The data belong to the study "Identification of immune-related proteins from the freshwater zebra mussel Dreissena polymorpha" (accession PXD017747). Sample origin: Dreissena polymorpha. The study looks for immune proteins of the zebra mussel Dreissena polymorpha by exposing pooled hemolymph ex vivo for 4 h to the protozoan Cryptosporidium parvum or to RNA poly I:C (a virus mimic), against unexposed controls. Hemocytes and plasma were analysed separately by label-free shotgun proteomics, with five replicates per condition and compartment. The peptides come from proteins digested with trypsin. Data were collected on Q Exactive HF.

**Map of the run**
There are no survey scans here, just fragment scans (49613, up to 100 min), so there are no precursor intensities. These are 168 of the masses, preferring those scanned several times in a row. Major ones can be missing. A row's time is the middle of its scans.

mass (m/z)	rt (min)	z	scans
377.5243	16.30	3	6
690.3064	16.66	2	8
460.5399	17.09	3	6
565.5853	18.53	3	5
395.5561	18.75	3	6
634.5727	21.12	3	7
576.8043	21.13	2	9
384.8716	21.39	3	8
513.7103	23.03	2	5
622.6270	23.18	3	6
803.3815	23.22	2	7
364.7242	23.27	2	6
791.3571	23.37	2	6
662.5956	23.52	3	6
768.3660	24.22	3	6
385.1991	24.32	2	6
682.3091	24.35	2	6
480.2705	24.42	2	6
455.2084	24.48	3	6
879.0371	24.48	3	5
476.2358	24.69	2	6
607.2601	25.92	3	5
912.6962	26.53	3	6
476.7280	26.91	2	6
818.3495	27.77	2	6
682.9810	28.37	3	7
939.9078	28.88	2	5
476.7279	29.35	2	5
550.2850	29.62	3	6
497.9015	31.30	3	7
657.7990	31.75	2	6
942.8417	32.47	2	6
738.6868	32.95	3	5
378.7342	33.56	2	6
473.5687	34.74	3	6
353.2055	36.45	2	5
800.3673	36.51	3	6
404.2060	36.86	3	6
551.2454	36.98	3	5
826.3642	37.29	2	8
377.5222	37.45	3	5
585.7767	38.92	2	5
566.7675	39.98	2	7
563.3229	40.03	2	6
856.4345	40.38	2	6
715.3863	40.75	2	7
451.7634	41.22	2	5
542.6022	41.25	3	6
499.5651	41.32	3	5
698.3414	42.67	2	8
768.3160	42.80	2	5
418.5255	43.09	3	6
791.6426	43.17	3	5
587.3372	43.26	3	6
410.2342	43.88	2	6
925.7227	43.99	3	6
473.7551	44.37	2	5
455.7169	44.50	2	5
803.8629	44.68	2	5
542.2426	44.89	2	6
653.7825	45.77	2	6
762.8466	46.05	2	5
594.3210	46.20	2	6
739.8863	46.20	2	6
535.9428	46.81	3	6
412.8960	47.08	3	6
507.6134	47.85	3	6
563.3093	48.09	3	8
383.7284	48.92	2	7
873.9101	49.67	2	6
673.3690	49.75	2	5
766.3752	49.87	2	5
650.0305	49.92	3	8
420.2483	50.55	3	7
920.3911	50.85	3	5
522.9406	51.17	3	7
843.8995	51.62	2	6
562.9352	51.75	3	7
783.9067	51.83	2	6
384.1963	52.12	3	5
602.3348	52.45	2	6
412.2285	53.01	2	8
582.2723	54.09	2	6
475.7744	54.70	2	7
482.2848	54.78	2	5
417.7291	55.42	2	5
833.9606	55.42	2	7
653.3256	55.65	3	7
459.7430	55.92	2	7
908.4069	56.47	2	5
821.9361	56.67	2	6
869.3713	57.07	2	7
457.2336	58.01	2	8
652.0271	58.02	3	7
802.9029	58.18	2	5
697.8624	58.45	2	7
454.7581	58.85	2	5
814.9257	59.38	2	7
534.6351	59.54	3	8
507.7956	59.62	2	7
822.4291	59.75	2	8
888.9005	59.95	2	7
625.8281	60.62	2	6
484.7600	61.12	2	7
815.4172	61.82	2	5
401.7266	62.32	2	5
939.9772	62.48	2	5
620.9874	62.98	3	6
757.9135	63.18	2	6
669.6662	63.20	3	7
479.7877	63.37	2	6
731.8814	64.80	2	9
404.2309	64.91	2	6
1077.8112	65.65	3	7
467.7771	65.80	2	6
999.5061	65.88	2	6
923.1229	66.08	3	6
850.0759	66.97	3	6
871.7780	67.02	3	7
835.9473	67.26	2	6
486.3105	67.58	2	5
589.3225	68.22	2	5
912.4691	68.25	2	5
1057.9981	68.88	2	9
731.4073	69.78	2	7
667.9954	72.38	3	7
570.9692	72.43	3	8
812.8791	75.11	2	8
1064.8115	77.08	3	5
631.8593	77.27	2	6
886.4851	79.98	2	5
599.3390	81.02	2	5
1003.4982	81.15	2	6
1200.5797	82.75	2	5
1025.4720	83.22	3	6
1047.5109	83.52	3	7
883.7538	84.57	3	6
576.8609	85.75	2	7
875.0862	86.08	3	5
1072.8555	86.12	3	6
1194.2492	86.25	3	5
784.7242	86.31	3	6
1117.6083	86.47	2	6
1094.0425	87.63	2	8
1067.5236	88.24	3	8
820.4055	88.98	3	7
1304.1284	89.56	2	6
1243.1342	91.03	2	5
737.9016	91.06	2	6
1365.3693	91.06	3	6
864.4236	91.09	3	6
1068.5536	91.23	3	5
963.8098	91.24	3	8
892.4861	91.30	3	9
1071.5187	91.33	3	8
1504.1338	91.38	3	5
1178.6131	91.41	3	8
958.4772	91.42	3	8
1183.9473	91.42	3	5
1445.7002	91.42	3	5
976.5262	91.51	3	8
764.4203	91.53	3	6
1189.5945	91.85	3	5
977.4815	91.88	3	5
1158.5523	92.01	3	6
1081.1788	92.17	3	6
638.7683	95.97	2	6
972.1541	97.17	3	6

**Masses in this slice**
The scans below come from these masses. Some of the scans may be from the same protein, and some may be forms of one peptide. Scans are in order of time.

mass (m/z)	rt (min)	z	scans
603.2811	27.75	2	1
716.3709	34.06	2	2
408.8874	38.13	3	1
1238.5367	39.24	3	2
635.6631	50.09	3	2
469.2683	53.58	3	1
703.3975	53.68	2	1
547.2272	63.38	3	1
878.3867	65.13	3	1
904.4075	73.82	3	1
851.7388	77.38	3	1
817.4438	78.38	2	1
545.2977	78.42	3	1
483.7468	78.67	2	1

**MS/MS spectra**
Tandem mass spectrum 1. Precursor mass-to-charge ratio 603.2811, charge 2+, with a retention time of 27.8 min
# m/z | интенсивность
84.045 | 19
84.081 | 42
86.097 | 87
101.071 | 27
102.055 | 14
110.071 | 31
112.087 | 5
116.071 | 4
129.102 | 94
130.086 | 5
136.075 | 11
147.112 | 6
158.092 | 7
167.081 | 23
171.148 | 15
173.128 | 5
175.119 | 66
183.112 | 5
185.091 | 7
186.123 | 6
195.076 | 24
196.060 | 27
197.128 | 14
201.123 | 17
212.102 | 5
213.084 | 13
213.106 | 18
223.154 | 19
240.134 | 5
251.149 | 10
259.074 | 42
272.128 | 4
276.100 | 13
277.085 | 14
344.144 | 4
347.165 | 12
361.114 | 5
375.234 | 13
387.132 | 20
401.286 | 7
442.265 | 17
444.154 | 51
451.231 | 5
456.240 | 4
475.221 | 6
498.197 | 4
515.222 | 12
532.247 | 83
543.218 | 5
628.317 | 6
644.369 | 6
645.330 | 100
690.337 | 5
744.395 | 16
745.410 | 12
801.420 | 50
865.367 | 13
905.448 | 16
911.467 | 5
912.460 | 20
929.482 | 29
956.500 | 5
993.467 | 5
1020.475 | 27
Peak identities: 175.119 y1 +R | 475.221 y4 +EGN | 532.247 y5 +G | 645.330 y6 +L | 744.395 y7 +V | 801.420 y8 +G | 929.482 y9 +Q | 277.085 b2 +EM(ox) | 158.092 y1-NH3 | 515.222 y5-NH3 | 911.467 y9-H2O | 912.460 y9-NH3 | 456.240 y9-H2O++ | 259.074 b2-H2O | 387.132 b3-H2O | 444.154 b4-H2O | 543.218 b5-H2O | 102.055 a1 | 276.100 int(M(ox)Q) | 84.045 immonium E-H2O | 86.097 immonium L/I | 101.071 immonium Q | 112.087 immonium R-NH3
Top candidate: EM(ox)QGVLGEGNR
How sure: 0.75

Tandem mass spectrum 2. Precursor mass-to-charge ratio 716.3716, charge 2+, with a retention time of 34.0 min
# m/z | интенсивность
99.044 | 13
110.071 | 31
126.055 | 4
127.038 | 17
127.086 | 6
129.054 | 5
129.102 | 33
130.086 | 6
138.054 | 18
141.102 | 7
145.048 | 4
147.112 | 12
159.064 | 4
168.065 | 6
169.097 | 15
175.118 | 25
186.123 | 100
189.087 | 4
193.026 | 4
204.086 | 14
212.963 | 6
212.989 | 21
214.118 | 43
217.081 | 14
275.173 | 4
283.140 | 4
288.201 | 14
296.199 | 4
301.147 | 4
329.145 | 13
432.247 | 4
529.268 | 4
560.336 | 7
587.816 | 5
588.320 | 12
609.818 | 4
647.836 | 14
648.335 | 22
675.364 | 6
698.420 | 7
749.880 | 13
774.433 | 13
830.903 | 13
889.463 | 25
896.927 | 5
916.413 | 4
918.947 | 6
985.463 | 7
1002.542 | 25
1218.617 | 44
Peak identities: 147.112 y1 +K | 432.247 y4 +EGV | 560.336 y5 +K | 675.364 y6 +D | 774.433 y7 +V | 889.463 y8 +D | 1002.542 y9 +I | 1218.617 y11 +SE | 609.818 y11++ | 214.118 b2 +NV | 301.147 b3 +S | 129.102 y1-H2O | 130.086 y1-NH3 | 283.140 b3-H2O | 186.123 a2 | 189.087 int(SE-CO) | 217.081 int(SE)
Top candidate: NVSEIDVDKEGVK
How sure: 0.99
From: EF-hand domain-containing protein (DPMN_123039, A0A9D4GTP7)

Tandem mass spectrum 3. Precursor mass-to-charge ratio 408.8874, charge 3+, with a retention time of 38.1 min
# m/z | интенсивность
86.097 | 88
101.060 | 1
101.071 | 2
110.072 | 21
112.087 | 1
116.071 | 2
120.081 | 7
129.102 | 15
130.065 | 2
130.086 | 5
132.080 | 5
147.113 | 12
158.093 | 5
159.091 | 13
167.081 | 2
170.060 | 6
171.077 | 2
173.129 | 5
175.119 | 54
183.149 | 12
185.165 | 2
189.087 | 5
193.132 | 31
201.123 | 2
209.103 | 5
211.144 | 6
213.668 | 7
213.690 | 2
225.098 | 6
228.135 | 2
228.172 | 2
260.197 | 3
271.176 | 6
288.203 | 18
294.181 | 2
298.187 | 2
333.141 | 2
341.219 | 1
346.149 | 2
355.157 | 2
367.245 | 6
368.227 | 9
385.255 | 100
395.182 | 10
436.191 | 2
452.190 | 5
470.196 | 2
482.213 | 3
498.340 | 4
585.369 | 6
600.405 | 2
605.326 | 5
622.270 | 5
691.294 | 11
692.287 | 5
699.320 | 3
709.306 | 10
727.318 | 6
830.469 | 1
Peak identities: 175.119 y1 +R | 288.203 y2 +L | 385.255 y3 +P | 193.132 y3++ | 498.340 y4 +I | 585.369 y5 +S | 830.469 y8 +SGT | 395.182 b3 +WAH | 482.213 b4 +S | 727.318 b7 +GTS | 158.093 y1-NH3 | 271.176 y2-NH3 | 367.245 y3-H2O | 368.227 y3-NH3 | 189.087 b3-H2O++ | 622.270 b6-H2O | 709.306 b7-H2O | 355.157 b7-H2O++ | 699.320 a7 | 173.129 int(SI-CO) | 183.149 int(IP-CO) | 201.123 int(SI) | 209.103 int(AH) | 211.144 int(IP) | 225.098 int(HS) | 333.141 int(SGTS) | 86.097 immonium L/I | 110.072 immonium H | 112.087 immonium R-NH3 | 159.091 immonium W
Top candidate: WAHSGTSIPLR
How sure: 0.99
From: C-type lectin domain-containing protein (DPMN_100964, A0A9D4LK73)

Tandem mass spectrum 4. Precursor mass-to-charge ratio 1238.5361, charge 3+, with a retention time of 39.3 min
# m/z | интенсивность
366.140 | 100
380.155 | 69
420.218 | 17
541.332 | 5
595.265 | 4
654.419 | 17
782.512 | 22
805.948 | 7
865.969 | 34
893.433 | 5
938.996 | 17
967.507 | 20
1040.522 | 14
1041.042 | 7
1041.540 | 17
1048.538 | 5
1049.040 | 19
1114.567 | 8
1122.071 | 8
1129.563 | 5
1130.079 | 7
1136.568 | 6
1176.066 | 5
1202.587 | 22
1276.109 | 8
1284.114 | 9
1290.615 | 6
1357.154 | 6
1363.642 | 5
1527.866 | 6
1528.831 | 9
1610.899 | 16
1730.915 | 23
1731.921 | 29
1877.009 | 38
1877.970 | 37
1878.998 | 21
Peak identities: none made
Top candidate: unknown

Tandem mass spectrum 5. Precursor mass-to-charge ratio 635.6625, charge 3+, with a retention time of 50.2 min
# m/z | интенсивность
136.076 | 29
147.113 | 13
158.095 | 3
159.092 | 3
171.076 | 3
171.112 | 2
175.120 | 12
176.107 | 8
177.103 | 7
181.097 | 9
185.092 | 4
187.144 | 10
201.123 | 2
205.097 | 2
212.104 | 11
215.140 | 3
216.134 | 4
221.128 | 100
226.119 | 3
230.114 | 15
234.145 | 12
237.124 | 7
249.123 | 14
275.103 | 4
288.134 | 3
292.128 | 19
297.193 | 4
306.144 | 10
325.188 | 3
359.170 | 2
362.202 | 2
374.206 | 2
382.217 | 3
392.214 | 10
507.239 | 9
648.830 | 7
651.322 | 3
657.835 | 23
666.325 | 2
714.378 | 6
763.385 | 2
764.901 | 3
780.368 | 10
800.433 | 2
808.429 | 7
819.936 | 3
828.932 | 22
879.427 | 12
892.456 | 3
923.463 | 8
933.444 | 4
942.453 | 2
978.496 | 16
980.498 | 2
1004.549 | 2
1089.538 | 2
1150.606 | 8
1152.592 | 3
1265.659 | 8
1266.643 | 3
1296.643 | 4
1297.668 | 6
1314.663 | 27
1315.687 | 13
Peak identities: 147.113 y1 +K | 234.145 y2 +S | 392.214 y4 +GT | 507.239 y5 +D | 933.444 y9 | 1314.663 y12 +PQR | 657.835 y12++ | 714.378 y13++ +I | 764.901 y14++ +T | 828.932 y16++ +GA | 249.123 b2 +TF | 306.144 b3 +G | 216.134 y2-H2O | 159.092 y3-H2O++ | 374.206 y4-H2O | 1296.643 y12-H2O | 648.830 y12-H2O++ | 288.134 b3-H2O | 359.170 b4-H2O | 221.128 a2 | 177.103 int(FG-CO) | 187.144 int(TI-CO) | 205.097 int(FG) | 212.104 int(GAT-H2O) | 215.140 int(TI) | 226.119 int(PQ) | 230.114 int(GAT) | 382.217 int(PQR)
Top candidate: TFGATIPQRPTLDDGTSK
How sure: 0.99
From: Aldehyde dehydrogenase domain-containing protein (DPMN_053372, A0A9D4HNS4)

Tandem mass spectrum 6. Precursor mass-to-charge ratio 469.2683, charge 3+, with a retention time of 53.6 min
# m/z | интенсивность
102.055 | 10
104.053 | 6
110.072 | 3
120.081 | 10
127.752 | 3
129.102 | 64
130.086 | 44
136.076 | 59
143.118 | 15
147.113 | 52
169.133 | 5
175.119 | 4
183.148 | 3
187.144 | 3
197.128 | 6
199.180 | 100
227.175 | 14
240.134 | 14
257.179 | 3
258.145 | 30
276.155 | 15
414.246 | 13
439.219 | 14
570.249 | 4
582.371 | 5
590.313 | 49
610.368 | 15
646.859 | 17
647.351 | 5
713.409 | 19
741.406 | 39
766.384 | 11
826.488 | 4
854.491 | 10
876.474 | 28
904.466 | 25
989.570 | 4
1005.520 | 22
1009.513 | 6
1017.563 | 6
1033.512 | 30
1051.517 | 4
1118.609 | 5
Peak identities: 147.113 y1 +K | 276.155 y2 +E | 439.219 y3 +Y | 766.384 y6 +PVM | 1009.513 y8 +SR | 590.313 y10++ +GL | 646.859 y11++ +L | 227.175 b2 +LL | 129.102 y1-H2O | 130.086 y1-NH3 | 258.145 y2-H2O | 904.466 y7-H2O | 199.180 a2 | 169.133 int(PV-CO) | 197.128 int(PV) | 414.246 int(GLSR) | 102.055 immonium E | 104.053 immonium M | 136.076 immonium Y
Top candidate: LLGLSRPVMYEK
How sure: 0.99
From: C-type lectin domain-containing protein (DPMN_100964, A0A9D4LK73)

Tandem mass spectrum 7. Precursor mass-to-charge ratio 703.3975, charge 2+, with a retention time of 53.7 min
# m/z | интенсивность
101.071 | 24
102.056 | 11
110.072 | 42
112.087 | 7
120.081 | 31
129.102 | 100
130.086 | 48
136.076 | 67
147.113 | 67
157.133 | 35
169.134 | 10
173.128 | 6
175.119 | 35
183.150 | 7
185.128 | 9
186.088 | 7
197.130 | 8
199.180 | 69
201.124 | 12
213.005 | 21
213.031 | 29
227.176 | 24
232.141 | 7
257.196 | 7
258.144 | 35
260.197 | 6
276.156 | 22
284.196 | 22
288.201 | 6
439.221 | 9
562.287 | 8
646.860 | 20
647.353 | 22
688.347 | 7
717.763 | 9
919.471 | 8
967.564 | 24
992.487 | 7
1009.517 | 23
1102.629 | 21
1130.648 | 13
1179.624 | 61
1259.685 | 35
Same neutral mass as scan 6, at another charge and at about the same time. Shared peaks include that scan's b2, y1, y2, y3, y8 and y11++.
Peak identities: 147.113 y1 +K | 276.156 y2 +E | 439.221 y3 +Y | 1009.517 y8 | 1179.624 y10 +GL | 646.860 y11++ +L | 227.176 b2 +LL | 284.196 b3 +G | 967.564 b9 | 1130.648 b10 +Y | 1259.685 b11 +E | 129.102 y1-H2O | 130.086 y1-NH3 | 258.144 y2-H2O | 992.487 y8-NH3 | 199.180 a2 | 169.134 int(PV-CO) | 173.128 int(LS-CO) | 197.130 int(PV) | 201.124 int(LS) | 102.056 immonium E | 112.087 immonium R-NH3 | 136.076 immonium Y
Top candidate: LLGLSRPVMYEK
How sure: 0.99
From: C-type lectin domain-containing protein (DPMN_100964, A0A9D4LK73)

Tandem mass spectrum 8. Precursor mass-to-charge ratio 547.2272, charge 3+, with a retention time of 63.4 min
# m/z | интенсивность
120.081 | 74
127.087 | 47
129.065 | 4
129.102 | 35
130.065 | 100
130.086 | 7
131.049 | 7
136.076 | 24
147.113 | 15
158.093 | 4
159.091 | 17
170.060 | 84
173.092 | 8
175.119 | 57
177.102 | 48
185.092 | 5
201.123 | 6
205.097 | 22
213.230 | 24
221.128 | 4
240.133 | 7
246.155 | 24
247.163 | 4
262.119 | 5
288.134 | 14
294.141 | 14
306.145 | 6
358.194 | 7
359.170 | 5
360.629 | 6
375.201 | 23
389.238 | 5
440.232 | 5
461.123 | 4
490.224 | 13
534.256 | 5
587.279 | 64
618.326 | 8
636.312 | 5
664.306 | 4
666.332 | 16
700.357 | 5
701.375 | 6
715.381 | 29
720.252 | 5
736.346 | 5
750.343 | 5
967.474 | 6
Peak identities: none made
Top candidate: no confident match

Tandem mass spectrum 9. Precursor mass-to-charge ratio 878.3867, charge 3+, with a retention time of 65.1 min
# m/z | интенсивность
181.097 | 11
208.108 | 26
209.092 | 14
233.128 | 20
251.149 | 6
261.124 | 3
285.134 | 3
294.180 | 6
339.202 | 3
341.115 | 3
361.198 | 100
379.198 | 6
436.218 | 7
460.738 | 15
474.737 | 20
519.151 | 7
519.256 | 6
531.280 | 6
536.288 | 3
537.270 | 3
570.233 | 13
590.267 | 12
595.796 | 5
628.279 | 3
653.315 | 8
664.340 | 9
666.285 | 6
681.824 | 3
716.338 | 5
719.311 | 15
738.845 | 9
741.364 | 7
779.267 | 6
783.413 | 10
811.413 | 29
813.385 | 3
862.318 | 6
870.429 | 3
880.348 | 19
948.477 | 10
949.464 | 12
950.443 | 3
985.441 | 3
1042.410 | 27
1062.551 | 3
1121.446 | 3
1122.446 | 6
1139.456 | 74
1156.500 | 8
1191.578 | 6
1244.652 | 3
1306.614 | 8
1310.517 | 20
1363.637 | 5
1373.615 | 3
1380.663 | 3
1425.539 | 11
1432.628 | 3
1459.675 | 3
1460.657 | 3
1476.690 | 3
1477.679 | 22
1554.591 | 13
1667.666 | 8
Peak identities: 361.198 y2 +WR | 590.267 y4 +ND | 719.311 y5 +E | 1042.410 y7 +YC(cam) | 1139.456 y8 +P | 570.233 y8++ | 1310.517 y10 +GN | 1425.539 y11 +D | 1554.591 y12 +E | 1667.666 y13 +L | 339.202 b3 +QPI | 1380.663 b13 | 862.318 y6-NH3 | 1121.446 y8-H2O | 1122.446 y8-NH3 | 208.108 b2-H2O | 209.092 b2-NH3 | 379.198 b4-NH3 | 436.218 b5-NH3 | 536.288 b6-H2O | 537.270 b6-NH3 | 664.340 b7-H2O | 811.413 b8-H2O | 948.477 b9-H2O | 949.464 b9-NH3 | 474.737 b9-H2O++ | 1062.551 b10-NH3 | 531.280 b10-H2O++ | 1191.578 b11-NH3 | 595.796 b11-H2O++ | 1306.614 b12-NH3 | 653.315 b12-H2O++ | 1363.637 b13-NH3 | 681.824 b13-H2O++ | 1476.690 b14-H2O | 1477.679 b14-NH3 | 738.845 b14-H2O++ | 233.128 int(PY-CO) | 251.149 int(HL) | 261.124 int(PY) | 285.134 int(FH) | 519.151 int(C(cam)END) | 779.267 int(PYC(cam)END)
Top candidate: QPIGGTQFHLEDGNPYC(cam)ENDWR
How sure: 0.99
From: PDZ and LIM domain protein Zasp (DPMN_030916, A0A9D4RGT9)

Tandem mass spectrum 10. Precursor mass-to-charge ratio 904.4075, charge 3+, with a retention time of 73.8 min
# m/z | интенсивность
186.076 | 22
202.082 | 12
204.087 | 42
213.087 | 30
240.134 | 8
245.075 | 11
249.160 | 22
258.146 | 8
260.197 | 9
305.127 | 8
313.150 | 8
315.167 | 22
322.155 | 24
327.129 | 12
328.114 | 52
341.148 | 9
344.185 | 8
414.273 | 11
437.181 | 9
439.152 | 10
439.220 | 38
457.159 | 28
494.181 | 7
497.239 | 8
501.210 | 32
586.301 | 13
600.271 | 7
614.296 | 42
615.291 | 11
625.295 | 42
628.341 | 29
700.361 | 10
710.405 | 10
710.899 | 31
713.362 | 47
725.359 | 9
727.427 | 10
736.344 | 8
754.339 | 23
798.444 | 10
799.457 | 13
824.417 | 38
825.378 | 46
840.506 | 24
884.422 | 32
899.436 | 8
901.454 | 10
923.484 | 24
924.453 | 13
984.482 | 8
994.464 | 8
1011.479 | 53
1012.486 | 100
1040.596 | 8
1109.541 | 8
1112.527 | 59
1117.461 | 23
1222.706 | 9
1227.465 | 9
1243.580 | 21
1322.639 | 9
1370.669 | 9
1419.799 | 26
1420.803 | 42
Peak identities: 439.220 y3 +YEK | 625.295 y4 +W | 313.150 y4++ | 754.339 y5 +E | 825.378 y6 +A | 924.453 y7 +V | 1011.479 y8 +S | 1112.527 y9 +T | 1243.580 y10 +M | 501.210 b4 | 614.296 b5 +I | 713.362 b6 +V | 884.422 b8 +GN | 1012.486 b9 +Q | 1109.541 b10 +P | 258.146 y2-H2O | 497.239 y8-H2O++ | 994.464 b9-H2O | 586.301 a5 | 213.087 int(PD) | 245.075 int(DE) | 328.114 int(PDD) | 341.148 int(QPD) | 457.159 int(PDDE)
Top candidate: FTDHIVGNQPDDEMTSVAEWYEK
How sure: 0.90
From: 4-hydroxyphenylpyruvate dioxygenase (DPMN_100231, A0A9D4LGE7)

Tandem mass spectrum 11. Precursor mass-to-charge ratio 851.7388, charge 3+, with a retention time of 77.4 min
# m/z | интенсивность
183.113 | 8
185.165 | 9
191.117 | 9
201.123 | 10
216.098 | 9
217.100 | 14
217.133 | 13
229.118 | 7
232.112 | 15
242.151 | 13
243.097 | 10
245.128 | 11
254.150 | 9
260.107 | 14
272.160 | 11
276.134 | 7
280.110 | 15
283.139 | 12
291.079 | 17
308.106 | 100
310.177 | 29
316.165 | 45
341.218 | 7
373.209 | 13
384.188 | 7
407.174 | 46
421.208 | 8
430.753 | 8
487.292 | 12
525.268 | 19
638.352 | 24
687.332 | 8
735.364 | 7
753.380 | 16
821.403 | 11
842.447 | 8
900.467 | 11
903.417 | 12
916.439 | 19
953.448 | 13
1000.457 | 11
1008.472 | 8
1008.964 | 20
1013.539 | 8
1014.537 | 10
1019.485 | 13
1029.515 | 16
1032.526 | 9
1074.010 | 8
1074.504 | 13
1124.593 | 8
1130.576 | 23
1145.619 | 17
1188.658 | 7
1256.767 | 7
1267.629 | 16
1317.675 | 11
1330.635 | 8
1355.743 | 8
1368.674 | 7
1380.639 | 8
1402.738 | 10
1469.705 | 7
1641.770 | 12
Peak identities: 310.177 y2 +YK | 525.268 y4 +SQ | 638.352 y5 +L | 753.380 y6 +D | 916.439 y7 +Y | 1029.515 y8 +L | 1130.576 y9 +T | 1267.629 y10 +H | 1368.674 y11 +T | 1469.705 y12 +T | 735.364 y12++ | 1641.770 y14 +GD | 821.403 y14++ | 953.448 y16++ +TY | 1074.010 y18++ +IQ | 308.106 b2 +FC(cam) | 407.174 b3 +V | 421.208 y3-NH3 | 1008.472 y17-H2O++ | 1008.964 y17-NH3++ | 280.110 a2 | 183.113 int(LS-H2O) | 201.123 int(LS) | 216.098 int(SQ) | 229.118 int(DL) | 232.112 int(C(cam)V-CO) | 242.151 int(IQ) | 260.107 int(C(cam)V) | 341.218 int(VIQ) | 1074.504 y18++ 13C
Top candidate: FC(cam)VIQTYGDTTHTLYDLSQYK
How sure: 0.99
From: 4-hydroxyphenylpyruvate dioxygenase (DPMN_100231, A0A9D4LGE7)

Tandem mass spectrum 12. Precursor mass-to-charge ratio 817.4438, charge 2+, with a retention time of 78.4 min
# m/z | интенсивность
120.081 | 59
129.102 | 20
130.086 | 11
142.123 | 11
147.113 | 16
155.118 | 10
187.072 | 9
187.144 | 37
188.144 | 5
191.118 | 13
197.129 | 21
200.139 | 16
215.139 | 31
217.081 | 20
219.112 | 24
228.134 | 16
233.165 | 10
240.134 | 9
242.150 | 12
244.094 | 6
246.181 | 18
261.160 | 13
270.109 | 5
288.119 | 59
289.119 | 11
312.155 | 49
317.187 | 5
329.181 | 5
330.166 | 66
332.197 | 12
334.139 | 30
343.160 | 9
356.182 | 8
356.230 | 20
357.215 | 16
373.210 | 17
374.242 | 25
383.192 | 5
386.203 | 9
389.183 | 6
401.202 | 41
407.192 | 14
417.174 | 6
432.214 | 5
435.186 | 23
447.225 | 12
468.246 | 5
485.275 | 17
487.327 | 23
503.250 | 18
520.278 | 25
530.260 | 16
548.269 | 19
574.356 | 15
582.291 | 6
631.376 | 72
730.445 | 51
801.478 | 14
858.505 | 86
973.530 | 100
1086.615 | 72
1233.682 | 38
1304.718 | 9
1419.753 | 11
Peak identities: 147.113 y1 +K | 246.181 y2 +V | 374.242 y3 +Q | 487.327 y4 +L | 574.356 y5 +S | 631.376 y6 +G | 730.445 y7 +V | 801.478 y8 +A | 858.505 y9 +G | 973.530 y10 +D | 1086.615 y11 +L | 1233.682 y12 +F | 1304.718 y13 +A | 1419.753 y14 +D | 215.139 b2 +LT | 330.166 b3 +D | 401.202 b4 +A | 548.269 b5 +F | 129.102 y1-H2O | 130.086 y1-NH3 | 356.230 y3-H2O | 357.215 y3-NH3 | 197.129 b2-H2O | 312.155 b3-H2O | 383.192 b4-H2O | 530.260 b5-H2O | 187.144 a2 | 373.210 a4 | 520.278 a5 | 187.072 int(DA) | 191.118 int(AF-CO) | 200.139 int(QV-CO) | 217.081 int(TD) | 219.112 int(AF) | 228.134 int(QV) | 233.165 int(FL-CO) | 242.150 int(LQ) | 244.094 int(DGA) | 261.160 int(FL) | 270.109 int(TDA-H2O) | 288.119 int(TDA) | 329.181 int(SLQ) | 332.197 int(AFL) | 334.139 int(DAF) | 343.160 int(DGAV) | 386.203 int(GSLQ) | 435.186 int(TDAF) | 447.225 int(DAFL) | 120.081 immonium F
Top candidate: LTDAFLDGAVGSLQVK
How sure: 0.75

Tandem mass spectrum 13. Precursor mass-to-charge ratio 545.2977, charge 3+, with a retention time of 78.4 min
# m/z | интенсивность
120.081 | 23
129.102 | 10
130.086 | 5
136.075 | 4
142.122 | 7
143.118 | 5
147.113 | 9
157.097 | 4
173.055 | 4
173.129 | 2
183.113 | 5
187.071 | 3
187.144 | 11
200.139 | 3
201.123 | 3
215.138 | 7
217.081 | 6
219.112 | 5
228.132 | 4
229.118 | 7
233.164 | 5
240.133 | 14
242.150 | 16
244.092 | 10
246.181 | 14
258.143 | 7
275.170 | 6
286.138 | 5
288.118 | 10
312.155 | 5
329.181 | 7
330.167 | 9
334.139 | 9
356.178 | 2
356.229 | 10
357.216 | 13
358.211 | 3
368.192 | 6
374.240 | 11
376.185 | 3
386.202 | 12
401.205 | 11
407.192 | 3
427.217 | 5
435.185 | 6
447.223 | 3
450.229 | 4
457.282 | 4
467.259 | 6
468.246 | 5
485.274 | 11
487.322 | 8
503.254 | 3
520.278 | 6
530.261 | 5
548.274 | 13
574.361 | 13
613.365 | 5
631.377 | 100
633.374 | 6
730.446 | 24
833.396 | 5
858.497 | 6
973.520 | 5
Peak identities: 147.113 y1 +K | 246.181 y2 +V | 374.240 y3 +Q | 487.322 y4 +L | 574.361 y5 +S | 631.377 y6 +G | 730.446 y7 +V | 858.497 y9 +GA | 973.520 y10 +D | 215.138 b2 +LT | 330.167 b3 +D | 401.205 b4 +A | 548.274 b5 +F | 833.396 b8 +LDG | 129.102 y1-H2O | 130.086 y1-NH3 | 356.229 y3-H2O | 357.216 y3-NH3 | 613.365 y6-H2O | 312.155 b3-H2O | 530.261 b5-H2O | 187.144 a2 | 520.278 a5 | 157.097 int(VG) | 173.055 int(DG) | 173.129 int(SL-CO) | 183.113 int(SL-H2O) | 187.071 int(DA) | 200.139 int(QV-CO) | 201.123 int(SL) | 217.081 int(TD) | 219.112 int(AF) | 228.132 int(QV) | 229.118 int(LD) | 240.133 int(GSL-H2O) | 242.150 int(LQ) | 244.092 int(DGA) | 258.143 int(GSL) | 286.138 int(LDG) | 288.118 int(TDA) | 329.181 int(SLQ) | 334.139 int(DAF) | 376.185 int(FLD) | 386.202 int(GSLQ) | 435.185 int(TDAF) | 447.223 int(DAFL) | 120.081 immonium F
Top candidate: LTDAFLDGAVGSLQVK
How sure: 0.75

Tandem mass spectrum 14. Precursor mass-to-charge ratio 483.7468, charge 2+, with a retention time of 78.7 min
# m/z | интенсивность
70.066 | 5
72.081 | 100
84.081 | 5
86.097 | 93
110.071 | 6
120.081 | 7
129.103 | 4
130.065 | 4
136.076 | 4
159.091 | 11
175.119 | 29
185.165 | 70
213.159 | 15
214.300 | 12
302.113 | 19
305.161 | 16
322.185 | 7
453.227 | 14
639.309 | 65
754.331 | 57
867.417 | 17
Peak identities: 175.119 y1 +R | 322.185 y2 +F | 453.227 y3 +M | 639.309 y4 +W | 754.331 y5 +D | 867.417 y6 +L | 213.159 b2 +VL | 305.161 y2-NH3 | 185.165 a2 | 302.113 int(DW) | 72.081 immonium V | 86.097 immonium L/I | 120.081 immonium F | 159.091 immonium W
Top candidate: VLDWMFR
How sure: 0.99
From: phosphoenolpyruvate carboxykinase (GTP) (DPMN_174515, A0A9D4E797)

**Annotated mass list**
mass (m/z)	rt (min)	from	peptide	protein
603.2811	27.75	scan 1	EM(ox)QGVLGEGNR (uncertain)	-
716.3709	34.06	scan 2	NVSEIDVDKEGVK	EF-hand domain-containing protein (A0A9D4GTP7)
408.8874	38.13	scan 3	WAHSGTSIPLR	C-type lectin domain-containing protein (A0A9D4LK73)
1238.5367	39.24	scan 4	unlabelled	-
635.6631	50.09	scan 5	TFGATIPQRPTLDDGTSK	Aldehyde dehydrogenase domain-containing protein (A0A9D4HNS4)
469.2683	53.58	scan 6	LLGLSRPVMYEK	C-type lectin domain-containing protein (A0A9D4LK73)
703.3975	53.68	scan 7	LLGLSRPVMYEK	C-type lectin domain-containing protein (A0A9D4LK73)
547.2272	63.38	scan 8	unlabelled	-
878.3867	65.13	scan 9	QPIGGTQFHLEDGNPYC(cam)ENDWR	PDZ and LIM domain protein Zasp (A0A9D4RGT9)
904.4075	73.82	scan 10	FTDHIVGNQPDDEMTSVAEWYEK	4-hydroxyphenylpyruvate dioxygenase (A0A9D4LGE7)
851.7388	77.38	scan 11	FC(cam)VIQTYGDTTHTLYDLSQYK	4-hydroxyphenylpyruvate dioxygenase (A0A9D4LGE7)
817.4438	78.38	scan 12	LTDAFLDGAVGSLQVK (uncertain)	-
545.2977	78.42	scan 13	LTDAFLDGAVGSLQVK (uncertain)	-
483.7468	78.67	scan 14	VLDWMFR	phosphoenolpyruvate carboxykinase (GTP) (A0A9D4E797)

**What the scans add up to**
- Scans 3, 6 and 7: 2 peptides of C-type lectin domain-containing protein (DPMN_100964, A0A9D4LK73). These scans cover residues 67-78 and 138-148 of its 198 residues.
- Scans 10 and 11: 2 peptides of 4-hydroxyphenylpyruvate dioxygenase (DPMN_100231, A0A9D4LGE7). These scans cover residues 134-154 and 182-204 of its 383 residues.